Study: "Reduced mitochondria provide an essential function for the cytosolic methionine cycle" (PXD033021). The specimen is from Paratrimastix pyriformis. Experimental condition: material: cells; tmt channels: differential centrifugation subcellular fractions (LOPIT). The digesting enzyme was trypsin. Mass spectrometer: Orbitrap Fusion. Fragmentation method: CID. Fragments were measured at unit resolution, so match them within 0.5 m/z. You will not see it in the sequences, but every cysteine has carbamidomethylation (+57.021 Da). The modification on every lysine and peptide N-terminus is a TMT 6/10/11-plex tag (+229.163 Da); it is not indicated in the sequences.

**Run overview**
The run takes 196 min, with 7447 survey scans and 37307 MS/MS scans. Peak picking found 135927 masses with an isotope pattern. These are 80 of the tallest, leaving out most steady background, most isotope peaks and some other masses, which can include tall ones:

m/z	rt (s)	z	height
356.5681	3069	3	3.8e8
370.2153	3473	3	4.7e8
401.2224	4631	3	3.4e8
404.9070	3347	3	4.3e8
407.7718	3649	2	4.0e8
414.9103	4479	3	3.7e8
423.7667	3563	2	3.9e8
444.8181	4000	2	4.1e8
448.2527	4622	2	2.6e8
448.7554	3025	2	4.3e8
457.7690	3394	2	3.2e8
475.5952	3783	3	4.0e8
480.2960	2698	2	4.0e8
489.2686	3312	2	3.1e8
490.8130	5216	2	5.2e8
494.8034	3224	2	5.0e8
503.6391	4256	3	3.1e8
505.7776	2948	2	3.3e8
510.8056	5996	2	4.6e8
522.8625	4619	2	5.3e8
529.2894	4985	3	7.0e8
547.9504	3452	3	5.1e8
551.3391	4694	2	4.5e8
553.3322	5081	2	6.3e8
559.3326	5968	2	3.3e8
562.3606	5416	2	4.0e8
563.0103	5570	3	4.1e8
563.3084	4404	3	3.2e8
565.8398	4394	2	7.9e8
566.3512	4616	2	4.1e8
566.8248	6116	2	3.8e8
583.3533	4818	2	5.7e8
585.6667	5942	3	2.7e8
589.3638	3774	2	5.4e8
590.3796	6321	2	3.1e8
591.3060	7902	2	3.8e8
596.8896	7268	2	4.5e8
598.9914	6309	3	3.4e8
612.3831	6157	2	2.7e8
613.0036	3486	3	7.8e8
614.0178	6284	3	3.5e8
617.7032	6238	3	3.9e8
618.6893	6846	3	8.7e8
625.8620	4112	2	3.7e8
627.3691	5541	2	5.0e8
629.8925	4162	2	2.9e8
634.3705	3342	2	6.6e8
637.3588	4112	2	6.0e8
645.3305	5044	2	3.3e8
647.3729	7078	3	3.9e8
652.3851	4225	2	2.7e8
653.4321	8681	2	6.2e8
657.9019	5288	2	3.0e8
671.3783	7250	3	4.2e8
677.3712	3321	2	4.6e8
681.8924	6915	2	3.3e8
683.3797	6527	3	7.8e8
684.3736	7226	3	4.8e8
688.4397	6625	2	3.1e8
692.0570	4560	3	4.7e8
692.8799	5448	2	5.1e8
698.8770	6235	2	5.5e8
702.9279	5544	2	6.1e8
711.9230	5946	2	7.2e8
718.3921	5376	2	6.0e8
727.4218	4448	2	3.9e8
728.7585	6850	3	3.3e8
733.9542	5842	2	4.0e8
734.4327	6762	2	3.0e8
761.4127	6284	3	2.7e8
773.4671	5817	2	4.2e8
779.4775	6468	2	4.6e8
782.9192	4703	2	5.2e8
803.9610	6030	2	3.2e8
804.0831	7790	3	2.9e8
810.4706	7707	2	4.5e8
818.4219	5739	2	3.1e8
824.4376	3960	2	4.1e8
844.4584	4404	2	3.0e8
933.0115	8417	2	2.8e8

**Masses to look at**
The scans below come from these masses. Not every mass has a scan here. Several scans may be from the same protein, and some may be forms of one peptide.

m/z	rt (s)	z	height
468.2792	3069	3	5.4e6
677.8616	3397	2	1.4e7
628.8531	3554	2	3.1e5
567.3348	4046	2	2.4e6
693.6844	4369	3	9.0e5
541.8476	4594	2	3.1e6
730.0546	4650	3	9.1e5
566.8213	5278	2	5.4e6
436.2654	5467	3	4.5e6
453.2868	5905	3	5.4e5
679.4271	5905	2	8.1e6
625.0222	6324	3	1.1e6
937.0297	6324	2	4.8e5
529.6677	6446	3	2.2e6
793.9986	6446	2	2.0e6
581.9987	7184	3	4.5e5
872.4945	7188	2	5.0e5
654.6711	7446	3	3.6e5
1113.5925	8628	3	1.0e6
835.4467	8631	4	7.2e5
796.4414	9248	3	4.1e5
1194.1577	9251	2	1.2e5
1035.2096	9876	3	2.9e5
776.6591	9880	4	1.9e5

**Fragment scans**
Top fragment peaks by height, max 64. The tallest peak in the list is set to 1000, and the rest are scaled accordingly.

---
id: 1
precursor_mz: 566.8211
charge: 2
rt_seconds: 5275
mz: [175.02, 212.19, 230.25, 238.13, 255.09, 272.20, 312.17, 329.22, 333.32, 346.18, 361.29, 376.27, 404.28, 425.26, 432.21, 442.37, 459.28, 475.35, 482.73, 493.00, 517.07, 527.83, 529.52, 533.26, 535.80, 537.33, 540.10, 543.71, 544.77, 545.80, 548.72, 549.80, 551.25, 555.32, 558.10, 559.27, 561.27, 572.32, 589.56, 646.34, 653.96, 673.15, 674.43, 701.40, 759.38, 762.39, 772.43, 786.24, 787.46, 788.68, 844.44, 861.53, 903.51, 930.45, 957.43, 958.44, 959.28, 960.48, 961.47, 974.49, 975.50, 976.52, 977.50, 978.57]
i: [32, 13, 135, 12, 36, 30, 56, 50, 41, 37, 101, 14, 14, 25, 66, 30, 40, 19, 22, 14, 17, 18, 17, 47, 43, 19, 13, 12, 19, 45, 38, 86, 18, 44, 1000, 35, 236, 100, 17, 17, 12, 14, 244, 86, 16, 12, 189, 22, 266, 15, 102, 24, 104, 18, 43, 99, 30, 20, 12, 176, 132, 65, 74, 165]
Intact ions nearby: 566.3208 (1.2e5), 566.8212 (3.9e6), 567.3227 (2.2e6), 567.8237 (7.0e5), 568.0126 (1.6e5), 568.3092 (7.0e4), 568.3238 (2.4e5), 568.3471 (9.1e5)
Shortlist:
1. MAELLGNR, firm, 99%
Marked peaks: {"175.02": "y1", "346.18": "y3", "459.28": "y4", "230.25": "y4++", "572.32": "y5", "701.40": "y6", "772.43": "y7", "361.29": "b1", "432.21": "b2", "561.27": "b3", "674.43": "b4", "787.46": "b5", "844.44": "b6", "958.44": "b7", "272.20": "y2-NH3", "329.22": "y3-NH3", "555.32": "y5-NH3", "333.32": "a1", "533.26": "a3", "558.10": "precursor-H2O++", "959.28": "b7 isotope"}

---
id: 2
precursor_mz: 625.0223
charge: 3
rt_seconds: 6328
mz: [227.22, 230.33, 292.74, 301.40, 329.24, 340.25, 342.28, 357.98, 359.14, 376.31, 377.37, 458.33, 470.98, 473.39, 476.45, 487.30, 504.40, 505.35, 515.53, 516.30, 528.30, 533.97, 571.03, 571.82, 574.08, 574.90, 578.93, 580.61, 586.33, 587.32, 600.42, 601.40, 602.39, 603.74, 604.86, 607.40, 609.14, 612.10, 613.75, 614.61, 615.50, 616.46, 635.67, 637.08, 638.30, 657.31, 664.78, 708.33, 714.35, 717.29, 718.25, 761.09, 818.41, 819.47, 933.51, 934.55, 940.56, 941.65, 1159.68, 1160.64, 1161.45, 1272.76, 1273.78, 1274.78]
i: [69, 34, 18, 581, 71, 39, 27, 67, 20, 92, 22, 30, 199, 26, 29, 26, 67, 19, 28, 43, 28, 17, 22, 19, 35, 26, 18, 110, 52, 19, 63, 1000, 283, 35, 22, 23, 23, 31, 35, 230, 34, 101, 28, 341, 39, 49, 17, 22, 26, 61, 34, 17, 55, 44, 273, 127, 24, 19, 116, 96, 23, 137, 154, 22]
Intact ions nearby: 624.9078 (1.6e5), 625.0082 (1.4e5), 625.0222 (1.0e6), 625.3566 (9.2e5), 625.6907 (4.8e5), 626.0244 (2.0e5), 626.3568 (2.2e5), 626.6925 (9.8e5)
Shortlist:
1. GSVLMTDPEIPQK, firm, 99%
Marked peaks: {"376.31": "y1", "504.40": "y2", "601.40": "y3", "301.40": "y3++", "714.35": "y4", "940.56": "y6", "470.98": "y6++", "528.30": "y7++", "473.39": "b3", "586.33": "b4", "717.29": "b5", "818.41": "b6", "933.51": "b7", "1159.68": "b9", "580.61": "b9++", "1272.76": "b10", "637.08": "b10++", "487.30": "y2-NH3", "458.33": "b7-H2O++", "377.37": "y1 isotope", "505.35": "y2 isotope", "587.32": "b4 isotope", "602.39": "y3 isotope", "718.25": "b5 isotope", "934.55": "b7 isotope", "1160.64": "b9 isotope"}

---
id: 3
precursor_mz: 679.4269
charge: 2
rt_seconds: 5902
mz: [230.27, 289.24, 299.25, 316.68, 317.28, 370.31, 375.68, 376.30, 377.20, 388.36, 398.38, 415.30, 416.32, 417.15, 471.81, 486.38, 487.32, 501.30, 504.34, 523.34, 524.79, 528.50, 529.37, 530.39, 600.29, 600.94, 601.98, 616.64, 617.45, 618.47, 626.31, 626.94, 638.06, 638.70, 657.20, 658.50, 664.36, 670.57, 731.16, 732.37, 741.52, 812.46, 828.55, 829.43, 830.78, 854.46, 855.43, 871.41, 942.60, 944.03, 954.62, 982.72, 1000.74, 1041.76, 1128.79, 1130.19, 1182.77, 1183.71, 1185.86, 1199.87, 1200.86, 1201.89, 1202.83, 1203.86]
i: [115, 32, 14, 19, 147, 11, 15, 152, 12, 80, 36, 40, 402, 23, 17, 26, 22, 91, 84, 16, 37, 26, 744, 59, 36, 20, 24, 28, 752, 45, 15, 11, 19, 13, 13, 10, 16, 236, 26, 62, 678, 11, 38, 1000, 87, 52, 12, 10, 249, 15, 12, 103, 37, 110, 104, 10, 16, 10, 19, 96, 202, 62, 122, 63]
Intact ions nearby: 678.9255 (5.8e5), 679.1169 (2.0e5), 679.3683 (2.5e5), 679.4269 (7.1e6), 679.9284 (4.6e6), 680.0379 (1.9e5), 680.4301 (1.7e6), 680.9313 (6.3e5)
Shortlist:
1. SVLPDLQK, firm, 99%
Marked peaks: {"376.30": "y1", "504.34": "y2", "617.45": "y3", "732.37": "y4", "829.43": "y5", "415.30": "y5++", "942.60": "y6", "1041.76": "y7", "317.28": "b1", "416.32": "b2", "529.37": "b3", "741.52": "b5", "854.46": "b6", "982.72": "b7", "486.38": "y2-H2O", "600.29": "y3-NH3", "398.38": "b2-H2O", "289.24": "a1", "388.36": "a2", "501.30": "a3", "670.57": "precursor-H2O++", "377.20": "y1 isotope", "417.15": "b2 isotope", "530.39": "b3 isotope", "618.47": "y3 isotope", "855.43": "b6 isotope"}

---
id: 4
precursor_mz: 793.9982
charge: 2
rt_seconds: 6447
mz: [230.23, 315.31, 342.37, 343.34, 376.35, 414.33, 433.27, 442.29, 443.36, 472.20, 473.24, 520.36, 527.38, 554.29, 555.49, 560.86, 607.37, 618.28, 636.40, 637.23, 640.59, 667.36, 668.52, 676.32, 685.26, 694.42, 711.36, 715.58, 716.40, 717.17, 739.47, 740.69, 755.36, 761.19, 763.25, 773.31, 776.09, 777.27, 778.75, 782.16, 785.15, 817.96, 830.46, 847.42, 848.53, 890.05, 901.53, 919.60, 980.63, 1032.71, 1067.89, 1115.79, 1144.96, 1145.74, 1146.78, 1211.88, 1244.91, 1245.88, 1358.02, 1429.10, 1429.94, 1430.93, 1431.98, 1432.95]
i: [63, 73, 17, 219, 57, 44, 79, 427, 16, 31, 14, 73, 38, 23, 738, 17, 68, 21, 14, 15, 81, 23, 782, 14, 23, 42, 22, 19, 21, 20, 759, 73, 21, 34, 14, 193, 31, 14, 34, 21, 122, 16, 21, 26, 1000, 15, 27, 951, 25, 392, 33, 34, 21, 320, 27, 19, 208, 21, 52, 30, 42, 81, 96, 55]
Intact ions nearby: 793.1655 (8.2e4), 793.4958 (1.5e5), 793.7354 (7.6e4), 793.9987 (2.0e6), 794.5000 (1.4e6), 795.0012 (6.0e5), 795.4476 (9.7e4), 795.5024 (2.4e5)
Shortlist:
1. LVLIAGPSSSGK, firm, 99%
Marked peaks: {"376.35": "y1", "433.27": "y2", "520.36": "y3", "607.37": "y4", "694.42": "y5", "848.53": "y7", "919.60": "y8", "1032.71": "y9", "1145.74": "y10", "1244.91": "y11", "343.34": "b1", "442.29": "b2", "555.49": "b3", "668.52": "b4", "739.47": "b5", "980.63": "b8", "830.46": "y7-H2O", "901.53": "y8-H2O", "778.75": "b6-H2O", "315.31": "a1", "414.33": "a2", "527.38": "a3", "640.59": "a4", "785.15": "precursor-H2O++", "443.36": "b2 isotope", "1146.78": "y10 isotope", "1245.88": "y11 isotope"}

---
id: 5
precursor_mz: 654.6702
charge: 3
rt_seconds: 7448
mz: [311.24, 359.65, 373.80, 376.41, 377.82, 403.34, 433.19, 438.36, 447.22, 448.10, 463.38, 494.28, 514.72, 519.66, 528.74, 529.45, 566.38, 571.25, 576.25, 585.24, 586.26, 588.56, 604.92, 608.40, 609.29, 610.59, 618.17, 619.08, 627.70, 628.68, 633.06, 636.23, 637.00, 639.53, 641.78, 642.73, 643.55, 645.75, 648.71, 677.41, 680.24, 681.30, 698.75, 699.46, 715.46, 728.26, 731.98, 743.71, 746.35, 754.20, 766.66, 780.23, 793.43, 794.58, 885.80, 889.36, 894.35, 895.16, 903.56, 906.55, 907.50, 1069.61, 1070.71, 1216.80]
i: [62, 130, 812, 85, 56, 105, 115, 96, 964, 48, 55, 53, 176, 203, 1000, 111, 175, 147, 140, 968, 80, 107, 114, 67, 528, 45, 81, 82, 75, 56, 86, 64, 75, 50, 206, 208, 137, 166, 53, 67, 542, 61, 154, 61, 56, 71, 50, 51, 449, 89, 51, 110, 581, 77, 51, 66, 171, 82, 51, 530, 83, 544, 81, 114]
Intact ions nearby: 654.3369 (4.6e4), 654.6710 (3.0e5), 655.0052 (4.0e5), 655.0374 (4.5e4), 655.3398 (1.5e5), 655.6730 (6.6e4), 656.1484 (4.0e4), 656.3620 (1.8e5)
Shortlist:
1. TYDHFYLLNYLDR, firm, 99%
Marked peaks: {"403.34": "y3", "566.38": "y4", "680.24": "y5", "793.43": "y6", "906.55": "y7", "1069.61": "y8", "1216.80": "y9", "677.41": "y10++", "494.28": "b2", "609.29": "b3", "746.35": "b4", "373.80": "b4++", "447.22": "b5++", "528.74": "b6++", "585.24": "b7++", "641.78": "b8++", "698.75": "b9++", "780.23": "b10++", "894.35": "b12++", "576.25": "b7-H2O++", "633.06": "b8-H2O++", "648.71": "precursor-H2O+++", "681.30": "y5 isotope", "794.58": "y6 isotope", "907.50": "y7 isotope", "1070.71": "y8 isotope"}

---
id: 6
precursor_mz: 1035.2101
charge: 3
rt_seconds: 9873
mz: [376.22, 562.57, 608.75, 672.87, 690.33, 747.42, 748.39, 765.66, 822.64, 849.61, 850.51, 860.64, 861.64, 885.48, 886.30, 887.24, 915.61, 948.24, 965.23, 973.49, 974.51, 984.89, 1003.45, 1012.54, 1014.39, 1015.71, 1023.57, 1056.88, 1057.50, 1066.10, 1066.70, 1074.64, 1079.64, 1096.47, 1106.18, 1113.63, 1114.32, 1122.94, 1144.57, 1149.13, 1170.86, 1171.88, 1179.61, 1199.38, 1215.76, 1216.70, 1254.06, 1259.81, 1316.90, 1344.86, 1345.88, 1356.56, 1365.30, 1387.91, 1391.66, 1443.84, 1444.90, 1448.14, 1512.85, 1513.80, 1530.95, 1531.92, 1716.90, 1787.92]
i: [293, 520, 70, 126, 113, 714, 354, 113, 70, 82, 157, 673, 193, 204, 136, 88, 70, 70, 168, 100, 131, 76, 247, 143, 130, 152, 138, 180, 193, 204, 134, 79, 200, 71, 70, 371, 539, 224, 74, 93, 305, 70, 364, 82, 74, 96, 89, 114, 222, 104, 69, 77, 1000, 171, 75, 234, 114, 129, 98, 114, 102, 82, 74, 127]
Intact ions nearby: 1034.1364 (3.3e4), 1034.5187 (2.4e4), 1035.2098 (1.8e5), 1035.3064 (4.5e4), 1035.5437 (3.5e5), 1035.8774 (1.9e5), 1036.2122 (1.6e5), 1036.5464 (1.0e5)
Shortlist:
1. QELEDSVNAEVSWAQNTIIGQWK, firm, 99%
Marked peaks: {"562.57": "y2", "747.42": "y4", "860.64": "y5", "1074.64": "y7", "1316.90": "y9", "1387.91": "y10", "1144.57": "b8", "1215.76": "b9", "1344.86": "b10", "1443.84": "b11", "1530.95": "b12", "1716.90": "b13", "1787.92": "b14", "1015.71": "b16++", "1066.10": "b17++", "1122.94": "b18++", "1012.54": "b7-H2O", "1512.85": "b12-H2O", "1513.80": "b12-NH3", "885.48": "b14-H2O++", "1113.63": "b18-H2O++", "748.39": "y4 isotope", "861.64": "y5 isotope", "1345.88": "b10 isotope", "1444.90": "b11 isotope", "1531.92": "b12 isotope"}

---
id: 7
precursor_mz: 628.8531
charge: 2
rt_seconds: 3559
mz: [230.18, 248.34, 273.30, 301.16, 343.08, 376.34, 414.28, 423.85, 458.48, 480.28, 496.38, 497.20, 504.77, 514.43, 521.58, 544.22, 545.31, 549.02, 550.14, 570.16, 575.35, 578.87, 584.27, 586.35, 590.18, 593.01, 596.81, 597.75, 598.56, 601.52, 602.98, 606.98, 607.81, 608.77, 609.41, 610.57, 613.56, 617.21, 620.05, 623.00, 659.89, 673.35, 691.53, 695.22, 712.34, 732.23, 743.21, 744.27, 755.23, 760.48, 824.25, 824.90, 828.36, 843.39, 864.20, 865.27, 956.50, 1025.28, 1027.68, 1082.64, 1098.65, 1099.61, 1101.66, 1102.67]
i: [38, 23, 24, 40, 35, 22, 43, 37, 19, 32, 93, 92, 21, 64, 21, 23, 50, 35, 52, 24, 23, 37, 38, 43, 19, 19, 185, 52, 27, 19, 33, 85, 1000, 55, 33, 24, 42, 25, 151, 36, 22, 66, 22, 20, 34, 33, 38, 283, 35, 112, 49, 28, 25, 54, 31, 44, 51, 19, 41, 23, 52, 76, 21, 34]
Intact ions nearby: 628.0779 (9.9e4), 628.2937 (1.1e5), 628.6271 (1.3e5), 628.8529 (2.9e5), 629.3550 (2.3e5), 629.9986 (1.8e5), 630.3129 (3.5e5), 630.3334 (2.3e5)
Shortlist:
1. ALMQSPPQR, good, 95%
Marked peaks: {"584.27": "y5", "712.34": "y6", "843.39": "y7", "956.50": "y8", "301.16": "b1", "414.28": "b2", "545.31": "b3", "673.35": "b4", "760.48": "b5", "1082.64": "b8", "480.28": "y4-NH3", "620.05": "precursor-H2O++"}

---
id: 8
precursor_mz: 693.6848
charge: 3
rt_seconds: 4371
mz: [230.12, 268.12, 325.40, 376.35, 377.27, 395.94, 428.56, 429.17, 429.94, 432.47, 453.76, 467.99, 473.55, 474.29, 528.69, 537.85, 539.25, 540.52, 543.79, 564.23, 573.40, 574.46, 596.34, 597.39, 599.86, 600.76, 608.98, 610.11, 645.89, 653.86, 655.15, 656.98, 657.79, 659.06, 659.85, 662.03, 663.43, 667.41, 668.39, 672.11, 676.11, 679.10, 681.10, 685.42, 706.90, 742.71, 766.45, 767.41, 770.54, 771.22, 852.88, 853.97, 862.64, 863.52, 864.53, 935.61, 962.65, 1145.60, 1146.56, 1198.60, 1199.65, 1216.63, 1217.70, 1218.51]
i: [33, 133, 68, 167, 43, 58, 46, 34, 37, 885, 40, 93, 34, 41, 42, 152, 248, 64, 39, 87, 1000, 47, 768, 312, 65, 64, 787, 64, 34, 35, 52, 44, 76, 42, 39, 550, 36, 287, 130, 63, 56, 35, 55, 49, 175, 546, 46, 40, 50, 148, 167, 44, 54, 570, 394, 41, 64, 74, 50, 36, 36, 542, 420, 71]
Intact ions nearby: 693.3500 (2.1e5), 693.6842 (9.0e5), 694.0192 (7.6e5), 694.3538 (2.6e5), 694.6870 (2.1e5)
Shortlist:
1. GGQEDDDQAAPVAGYK, good, 90%
Marked peaks: {"376.35": "y1", "539.25": "y2", "596.34": "y3", "667.41": "y4", "766.45": "y5", "863.52": "y6", "432.47": "y6++", "467.99": "y7++", "537.85": "b8++", "1145.60": "b9", "573.40": "b9++", "1216.63": "b10", "608.98": "b10++", "706.90": "b12++", "742.71": "b13++", "771.22": "b14++", "852.88": "b15++", "564.23": "b9-H2O++", "377.27": "y1 isotope", "597.39": "y3 isotope", "668.39": "y4 isotope", "864.53": "y6 isotope", "1146.56": "b9 isotope", "1217.70": "b10 isotope"}

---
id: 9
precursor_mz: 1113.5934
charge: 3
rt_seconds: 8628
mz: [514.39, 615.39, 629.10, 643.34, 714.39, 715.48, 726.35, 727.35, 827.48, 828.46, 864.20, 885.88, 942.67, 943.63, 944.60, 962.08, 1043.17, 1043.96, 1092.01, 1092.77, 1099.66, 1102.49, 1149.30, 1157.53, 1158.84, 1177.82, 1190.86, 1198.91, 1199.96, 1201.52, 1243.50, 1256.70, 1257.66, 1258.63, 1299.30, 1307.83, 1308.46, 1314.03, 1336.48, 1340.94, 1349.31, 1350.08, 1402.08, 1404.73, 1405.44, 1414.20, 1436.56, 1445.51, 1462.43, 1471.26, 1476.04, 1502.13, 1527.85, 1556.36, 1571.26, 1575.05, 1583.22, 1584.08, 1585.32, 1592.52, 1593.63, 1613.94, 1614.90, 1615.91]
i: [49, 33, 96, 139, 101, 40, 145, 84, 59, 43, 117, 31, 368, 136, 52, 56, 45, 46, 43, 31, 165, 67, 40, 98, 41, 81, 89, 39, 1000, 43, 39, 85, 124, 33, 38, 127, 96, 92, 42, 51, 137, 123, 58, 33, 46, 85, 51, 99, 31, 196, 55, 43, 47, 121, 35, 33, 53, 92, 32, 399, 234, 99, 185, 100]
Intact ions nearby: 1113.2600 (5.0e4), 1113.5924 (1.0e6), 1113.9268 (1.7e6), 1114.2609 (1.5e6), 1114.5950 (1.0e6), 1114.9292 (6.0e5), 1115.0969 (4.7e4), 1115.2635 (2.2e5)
Shortlist:
1. GLNEAIDTNVLSLRPVYLNTAEGMSIYR, good, 90%
Marked peaks: {"726.35": "y6", "643.34": "b4", "714.39": "b5", "827.48": "b6", "1157.53": "b9", "1256.70": "b10", "1043.17": "b17++", "1099.66": "b18++", "615.39": "a4", "715.48": "b5 isotope", "727.35": "y6 isotope"}

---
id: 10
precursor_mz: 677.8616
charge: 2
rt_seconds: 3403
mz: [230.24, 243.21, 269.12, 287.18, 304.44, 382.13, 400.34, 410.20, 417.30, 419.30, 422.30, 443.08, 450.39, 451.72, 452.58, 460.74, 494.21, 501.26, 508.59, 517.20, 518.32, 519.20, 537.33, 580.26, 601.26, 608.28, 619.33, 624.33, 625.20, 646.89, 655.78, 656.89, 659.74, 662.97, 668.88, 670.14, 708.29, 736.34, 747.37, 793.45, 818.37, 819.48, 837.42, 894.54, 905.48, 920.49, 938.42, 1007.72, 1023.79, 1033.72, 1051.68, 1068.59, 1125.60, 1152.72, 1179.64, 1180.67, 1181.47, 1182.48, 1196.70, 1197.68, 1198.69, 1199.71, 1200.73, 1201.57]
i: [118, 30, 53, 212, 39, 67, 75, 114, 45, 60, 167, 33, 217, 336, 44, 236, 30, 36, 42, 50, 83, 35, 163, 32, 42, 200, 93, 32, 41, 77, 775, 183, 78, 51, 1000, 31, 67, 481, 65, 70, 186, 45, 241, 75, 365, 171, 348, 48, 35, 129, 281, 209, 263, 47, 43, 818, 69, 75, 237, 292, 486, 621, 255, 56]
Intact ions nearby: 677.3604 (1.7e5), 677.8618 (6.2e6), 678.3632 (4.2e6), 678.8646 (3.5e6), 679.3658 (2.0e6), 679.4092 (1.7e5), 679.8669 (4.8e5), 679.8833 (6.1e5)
Shortlist:
1. GYSAQTTLER, firm, 99%
Marked peaks: {"417.30": "y3", "518.32": "y4", "619.33": "y5", "747.37": "y6", "818.37": "y7", "410.20": "y7++", "905.48": "y8", "1068.59": "y9", "287.18": "b1", "450.39": "b2", "537.33": "b3", "608.28": "b4", "736.34": "b5", "837.42": "b6", "938.42": "b7", "1051.68": "b8", "1180.67": "b9", "400.34": "y3-NH3", "501.26": "y4-NH3", "601.26": "y5-H2O", "920.49": "b7-H2O", "1033.72": "b8-H2O", "422.30": "a2", "580.26": "a4", "668.88": "precursor-H2O++", "1181.47": "b9 isotope"}

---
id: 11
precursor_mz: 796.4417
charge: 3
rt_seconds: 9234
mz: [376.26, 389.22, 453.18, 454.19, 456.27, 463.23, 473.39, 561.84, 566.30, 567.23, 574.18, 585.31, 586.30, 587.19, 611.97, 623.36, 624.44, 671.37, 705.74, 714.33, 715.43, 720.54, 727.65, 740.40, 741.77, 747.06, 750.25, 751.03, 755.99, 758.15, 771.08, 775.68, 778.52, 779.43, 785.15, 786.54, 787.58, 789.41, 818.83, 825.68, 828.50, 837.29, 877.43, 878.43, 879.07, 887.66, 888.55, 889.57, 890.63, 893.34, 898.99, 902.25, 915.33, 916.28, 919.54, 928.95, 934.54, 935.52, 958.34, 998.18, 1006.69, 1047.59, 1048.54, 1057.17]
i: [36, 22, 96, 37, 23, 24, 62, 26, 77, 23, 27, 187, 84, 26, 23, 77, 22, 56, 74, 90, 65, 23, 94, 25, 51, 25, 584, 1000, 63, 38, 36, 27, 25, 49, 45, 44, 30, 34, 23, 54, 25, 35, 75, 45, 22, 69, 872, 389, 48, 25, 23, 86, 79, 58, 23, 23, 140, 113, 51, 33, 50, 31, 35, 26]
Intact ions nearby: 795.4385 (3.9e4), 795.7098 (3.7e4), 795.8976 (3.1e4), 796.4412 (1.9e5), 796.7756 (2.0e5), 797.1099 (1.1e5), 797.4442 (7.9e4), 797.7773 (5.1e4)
Shortlist:
1. LIEFGVPPEELGYEPVLTR, firm, 98%
Marked peaks: {"389.22": "y3", "714.33": "y6", "877.43": "y7", "934.54": "y8", "750.25": "y13++", "456.27": "b2", "789.41": "b5", "888.55": "b6", "727.65": "b11++", "585.31": "y5 or b3", "902.25": "y16++ or b14++", "878.43": "y7 isotope", "889.57": "b6 isotope"}

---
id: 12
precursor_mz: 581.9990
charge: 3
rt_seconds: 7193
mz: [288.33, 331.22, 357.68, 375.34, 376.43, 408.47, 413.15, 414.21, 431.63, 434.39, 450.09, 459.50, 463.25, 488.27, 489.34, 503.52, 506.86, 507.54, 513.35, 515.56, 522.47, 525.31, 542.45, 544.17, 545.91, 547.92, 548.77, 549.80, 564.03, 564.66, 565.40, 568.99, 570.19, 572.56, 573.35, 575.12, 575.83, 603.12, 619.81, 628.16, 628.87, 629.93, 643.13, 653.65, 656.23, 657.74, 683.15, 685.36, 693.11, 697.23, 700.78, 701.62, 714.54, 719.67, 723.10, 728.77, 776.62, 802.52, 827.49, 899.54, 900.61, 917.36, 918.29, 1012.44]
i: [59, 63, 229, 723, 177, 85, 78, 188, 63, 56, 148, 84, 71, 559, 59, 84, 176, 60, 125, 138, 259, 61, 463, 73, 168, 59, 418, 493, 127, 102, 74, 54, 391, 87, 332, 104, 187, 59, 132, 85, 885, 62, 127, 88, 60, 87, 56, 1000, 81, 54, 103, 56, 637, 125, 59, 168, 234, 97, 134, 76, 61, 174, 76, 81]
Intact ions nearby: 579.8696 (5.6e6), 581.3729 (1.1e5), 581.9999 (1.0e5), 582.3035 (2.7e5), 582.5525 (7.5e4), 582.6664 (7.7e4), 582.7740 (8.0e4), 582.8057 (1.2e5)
Shortlist:
1. GLNEAIDTNVLSLR, firm, 99%
Marked peaks: {"288.33": "y2", "375.34": "y3", "488.27": "y4", "802.52": "y7", "917.36": "y8", "459.50": "y8++", "714.54": "b5", "827.49": "b6", "522.47": "b8++", "628.87": "b10++", "685.36": "b11++", "899.54": "y8-H2O", "513.35": "b8-H2O++", "619.81": "b10-H2O++", "776.62": "b13-H2O++", "376.43": "y3 isotope", "489.34": "y4 isotope", "918.29": "y8 isotope"}

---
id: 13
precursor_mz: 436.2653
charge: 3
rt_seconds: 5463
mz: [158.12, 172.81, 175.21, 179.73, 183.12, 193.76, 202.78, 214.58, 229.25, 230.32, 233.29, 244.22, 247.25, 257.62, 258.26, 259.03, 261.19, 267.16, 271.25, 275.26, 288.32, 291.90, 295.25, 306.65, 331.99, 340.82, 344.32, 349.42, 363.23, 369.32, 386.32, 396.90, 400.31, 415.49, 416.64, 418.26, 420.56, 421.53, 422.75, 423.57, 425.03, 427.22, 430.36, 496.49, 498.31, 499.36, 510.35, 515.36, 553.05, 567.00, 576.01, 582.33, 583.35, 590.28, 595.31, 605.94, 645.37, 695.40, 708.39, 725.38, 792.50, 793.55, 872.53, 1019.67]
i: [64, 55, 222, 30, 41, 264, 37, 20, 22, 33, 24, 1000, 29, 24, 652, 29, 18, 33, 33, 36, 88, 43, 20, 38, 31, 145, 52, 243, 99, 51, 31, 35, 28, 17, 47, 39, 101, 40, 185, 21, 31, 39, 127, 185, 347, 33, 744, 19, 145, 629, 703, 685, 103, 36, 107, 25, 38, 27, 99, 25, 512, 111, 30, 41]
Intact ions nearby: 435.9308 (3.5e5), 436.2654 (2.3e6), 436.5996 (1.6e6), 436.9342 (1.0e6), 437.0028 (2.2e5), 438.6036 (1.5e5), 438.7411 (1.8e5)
Shortlist:
1. REPIFFLR, firm, 99%
Marked peaks: {"175.21": "y1", "288.32": "y2", "582.33": "y4", "291.90": "y4++", "695.40": "y5", "792.50": "y6", "396.90": "y6++", "386.32": "b1", "193.76": "b1++", "515.36": "b2", "258.26": "b2++", "725.38": "b4", "363.23": "b4++", "872.53": "b5", "1019.67": "b6", "510.35": "b6++", "567.00": "b7++", "158.12": "y1-NH3", "271.25": "y2-NH3", "418.26": "y3-NH3", "498.31": "b2-NH3", "595.31": "b3-NH3", "708.39": "b4-NH3", "430.36": "precursor-H2O+++", "499.36": "b2-NH3 isotope", "583.35": "y4 isotope", "793.55": "y6 isotope"}

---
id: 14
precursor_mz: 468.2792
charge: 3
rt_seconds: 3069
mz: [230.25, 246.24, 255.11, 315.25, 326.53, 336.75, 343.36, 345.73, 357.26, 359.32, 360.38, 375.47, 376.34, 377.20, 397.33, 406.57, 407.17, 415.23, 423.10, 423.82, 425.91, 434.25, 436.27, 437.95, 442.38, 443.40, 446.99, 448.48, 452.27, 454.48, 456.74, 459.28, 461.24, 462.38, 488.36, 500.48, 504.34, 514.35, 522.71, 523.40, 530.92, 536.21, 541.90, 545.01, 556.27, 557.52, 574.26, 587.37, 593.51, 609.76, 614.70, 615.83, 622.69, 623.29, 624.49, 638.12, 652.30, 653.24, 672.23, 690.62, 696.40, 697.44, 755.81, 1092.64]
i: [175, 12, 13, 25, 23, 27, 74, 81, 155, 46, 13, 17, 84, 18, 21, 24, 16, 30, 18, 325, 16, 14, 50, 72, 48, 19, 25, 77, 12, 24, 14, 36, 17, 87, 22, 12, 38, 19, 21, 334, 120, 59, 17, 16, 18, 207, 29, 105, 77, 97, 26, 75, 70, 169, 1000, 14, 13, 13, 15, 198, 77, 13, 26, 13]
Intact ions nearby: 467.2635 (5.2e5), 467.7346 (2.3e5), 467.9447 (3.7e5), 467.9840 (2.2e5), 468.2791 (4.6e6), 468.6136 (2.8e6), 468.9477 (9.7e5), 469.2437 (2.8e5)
Shortlist:
1. IVDRPGCK, firm, 99%
Marked peaks: {"376.34": "y1", "536.21": "y2", "593.51": "y3", "690.62": "y4", "345.73": "y4++", "423.82": "y5++", "530.92": "y7++", "343.36": "b1", "442.38": "b2", "557.52": "b3", "357.26": "b4++", "359.32": "y1-NH3", "462.38": "precursor-H2O+++", "360.38": "y1-NH3 isotope", "377.20": "y1 isotope", "443.40": "b2 isotope"}

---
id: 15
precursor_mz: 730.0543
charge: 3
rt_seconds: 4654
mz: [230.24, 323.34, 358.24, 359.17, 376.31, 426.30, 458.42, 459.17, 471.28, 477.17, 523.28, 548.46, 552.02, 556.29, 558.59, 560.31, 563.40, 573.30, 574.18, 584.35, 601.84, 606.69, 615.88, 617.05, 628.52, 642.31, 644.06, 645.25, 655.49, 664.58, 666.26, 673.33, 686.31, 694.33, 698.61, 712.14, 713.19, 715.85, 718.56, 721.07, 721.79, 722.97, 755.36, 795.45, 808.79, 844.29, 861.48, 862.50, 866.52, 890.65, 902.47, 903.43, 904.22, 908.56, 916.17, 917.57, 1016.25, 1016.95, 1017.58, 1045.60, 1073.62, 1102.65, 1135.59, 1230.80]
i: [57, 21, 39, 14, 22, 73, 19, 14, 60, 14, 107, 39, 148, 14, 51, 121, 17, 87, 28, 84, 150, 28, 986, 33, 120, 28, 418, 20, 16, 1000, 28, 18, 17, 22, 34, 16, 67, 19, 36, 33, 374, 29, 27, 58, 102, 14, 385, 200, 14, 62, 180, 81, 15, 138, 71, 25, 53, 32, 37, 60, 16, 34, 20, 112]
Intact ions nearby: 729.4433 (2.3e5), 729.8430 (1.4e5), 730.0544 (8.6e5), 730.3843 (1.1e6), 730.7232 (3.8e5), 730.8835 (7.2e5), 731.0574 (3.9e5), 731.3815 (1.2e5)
Shortlist:
1. EVDLTDGRPDPSEATK, firm, 98%
Marked peaks: {"376.31": "y1", "548.46": "y3", "861.48": "y6", "1073.62": "y8", "644.06": "y10++", "808.79": "y13++", "573.30": "b3", "902.47": "b6", "558.59": "b8++", "664.58": "b10++", "713.19": "b11++", "358.24": "y1-H2O", "574.18": "b3 isotope", "862.50": "y6 isotope", "903.43": "b6 isotope"}

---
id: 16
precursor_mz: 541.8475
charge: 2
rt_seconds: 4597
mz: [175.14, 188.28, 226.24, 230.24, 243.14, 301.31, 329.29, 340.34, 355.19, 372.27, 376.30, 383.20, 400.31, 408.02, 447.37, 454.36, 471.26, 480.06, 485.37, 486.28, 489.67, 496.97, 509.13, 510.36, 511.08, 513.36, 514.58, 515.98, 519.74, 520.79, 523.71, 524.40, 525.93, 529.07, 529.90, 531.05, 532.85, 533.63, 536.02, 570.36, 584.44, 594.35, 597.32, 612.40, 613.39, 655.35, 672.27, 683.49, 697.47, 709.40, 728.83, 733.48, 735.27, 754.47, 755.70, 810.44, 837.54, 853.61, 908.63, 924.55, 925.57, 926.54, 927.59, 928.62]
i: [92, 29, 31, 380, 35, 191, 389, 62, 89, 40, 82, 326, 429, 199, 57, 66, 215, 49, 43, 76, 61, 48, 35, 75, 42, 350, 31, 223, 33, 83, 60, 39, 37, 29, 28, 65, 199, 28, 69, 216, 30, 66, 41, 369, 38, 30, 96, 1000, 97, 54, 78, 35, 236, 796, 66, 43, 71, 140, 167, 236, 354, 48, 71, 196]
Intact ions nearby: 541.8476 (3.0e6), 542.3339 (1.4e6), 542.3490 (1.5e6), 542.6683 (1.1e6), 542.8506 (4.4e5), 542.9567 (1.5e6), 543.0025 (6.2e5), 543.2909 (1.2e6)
Shortlist:
1. VALVAPGAR, firm, 99%
Marked peaks: {"175.14": "y1", "471.26": "y5", "570.36": "y6", "683.49": "y7", "754.47": "y8", "329.29": "b1", "513.36": "b3", "612.40": "b4", "837.54": "b7", "908.63": "b8", "383.20": "y4-NH3", "454.36": "y5-NH3", "594.35": "b4-H2O", "301.31": "a1", "372.27": "a2", "485.37": "a3", "584.44": "a4", "400.31": "b2 or y4", "532.85": "precursor-H2O++", "613.39": "b4 isotope"}

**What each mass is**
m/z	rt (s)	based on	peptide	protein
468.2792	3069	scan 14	IVDRPGCK	Uridine kinase (A0ABQ8UFN3)
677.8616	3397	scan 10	GYSAQTTLER	Uridine kinase (A0ABQ8UFN3)
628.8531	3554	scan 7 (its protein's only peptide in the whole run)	ALMQSPPQR	Uncharacterized protein (A0ABQ8UM23) (rests on one peptide)
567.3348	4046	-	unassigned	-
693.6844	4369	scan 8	GGQEDDDQAAPVAGYK	Zinc finger protein (A0ABQ8UU35)
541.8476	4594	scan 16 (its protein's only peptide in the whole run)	VALVAPGAR	Uncharacterized protein (A0ABQ8URE9) (rests on one peptide)
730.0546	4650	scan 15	EVDLTDGRPDPSEATK	Zinc finger protein (A0ABQ8UU35)
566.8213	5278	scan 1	MAELLGNR	Divalent Anion:Na+ Symporter (A0ABQ8UK20)
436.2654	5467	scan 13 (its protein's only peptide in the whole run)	REPIFFLR	MYND-type domain-containing protein (A0ABQ8UKJ1) (rests on one peptide)
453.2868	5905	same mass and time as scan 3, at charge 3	SVLPDLQK	Radial spoke head protein 9 homolog (A0ABQ8UFW8)
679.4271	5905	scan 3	SVLPDLQK	Radial spoke head protein 9 homolog (A0ABQ8UFW8)
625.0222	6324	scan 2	GSVLMTDPEIPQK	Uridine kinase (A0ABQ8UFN3)
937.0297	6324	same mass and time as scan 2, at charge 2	GSVLMTDPEIPQK	Uridine kinase (A0ABQ8UFN3)
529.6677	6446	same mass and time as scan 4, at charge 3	LVLIAGPSSSGK	Uridine kinase (A0ABQ8UFN3)
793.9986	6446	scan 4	LVLIAGPSSSGK	Uridine kinase (A0ABQ8UFN3)
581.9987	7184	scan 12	GLNEAIDTNVLSLR	Uridine kinase (A0ABQ8UFN3)
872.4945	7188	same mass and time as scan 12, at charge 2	GLNEAIDTNVLSLR	Uridine kinase (A0ABQ8UFN3)
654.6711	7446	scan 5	TYDHFYLLNYLDR	Zinc finger protein (A0ABQ8UU35)
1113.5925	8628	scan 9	GLNEAIDTNVLSLRPVYLNTAEGMSIYR	Uridine kinase (A0ABQ8UFN3)
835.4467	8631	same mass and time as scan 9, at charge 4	GLNEAIDTNVLSLRPVYLNTAEGMSIYR	Uridine kinase (A0ABQ8UFN3)
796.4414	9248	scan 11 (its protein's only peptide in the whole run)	LIEFGVPPEELGYEPVLTR	Component of dynein regulatory complex (A0ABQ8UIJ5) (rests on one peptide)
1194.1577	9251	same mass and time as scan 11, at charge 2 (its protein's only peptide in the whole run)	LIEFGVPPEELGYEPVLTR	Component of dynein regulatory complex (A0ABQ8UIJ5) (rests on one peptide)
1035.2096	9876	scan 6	QELEDSVNAEVSWAQNTIIGQWK	Divalent Anion:Na+ Symporter (A0ABQ8UK20)
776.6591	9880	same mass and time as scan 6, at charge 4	QELEDSVNAEVSWAQNTIIGQWK	Divalent Anion:Na+ Symporter (A0ABQ8UK20)

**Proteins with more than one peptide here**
- Scans 1 and 6: 2 peptides of Divalent Anion:Na+ Symporter (PAPYR_5273, A0ABQ8UK20). These scans cover residues 308-315 and 372-394 of its 1033 residues.
- Scans 2, 4, 9, 10, 12 and 14: 6 peptides of Uridine kinase (PAPYR_9417, A0ABQ8UFN3). These scans cover residues 47-59, 74-101, 310-329 and 481-490 of its 615 residues.
- Scans 5, 8 and 15: 3 peptides of Zinc finger protein (PAPYR_2714, A0ABQ8UU35). These scans cover residues 295-307, 363-378 and 585-600 of its 716 residues.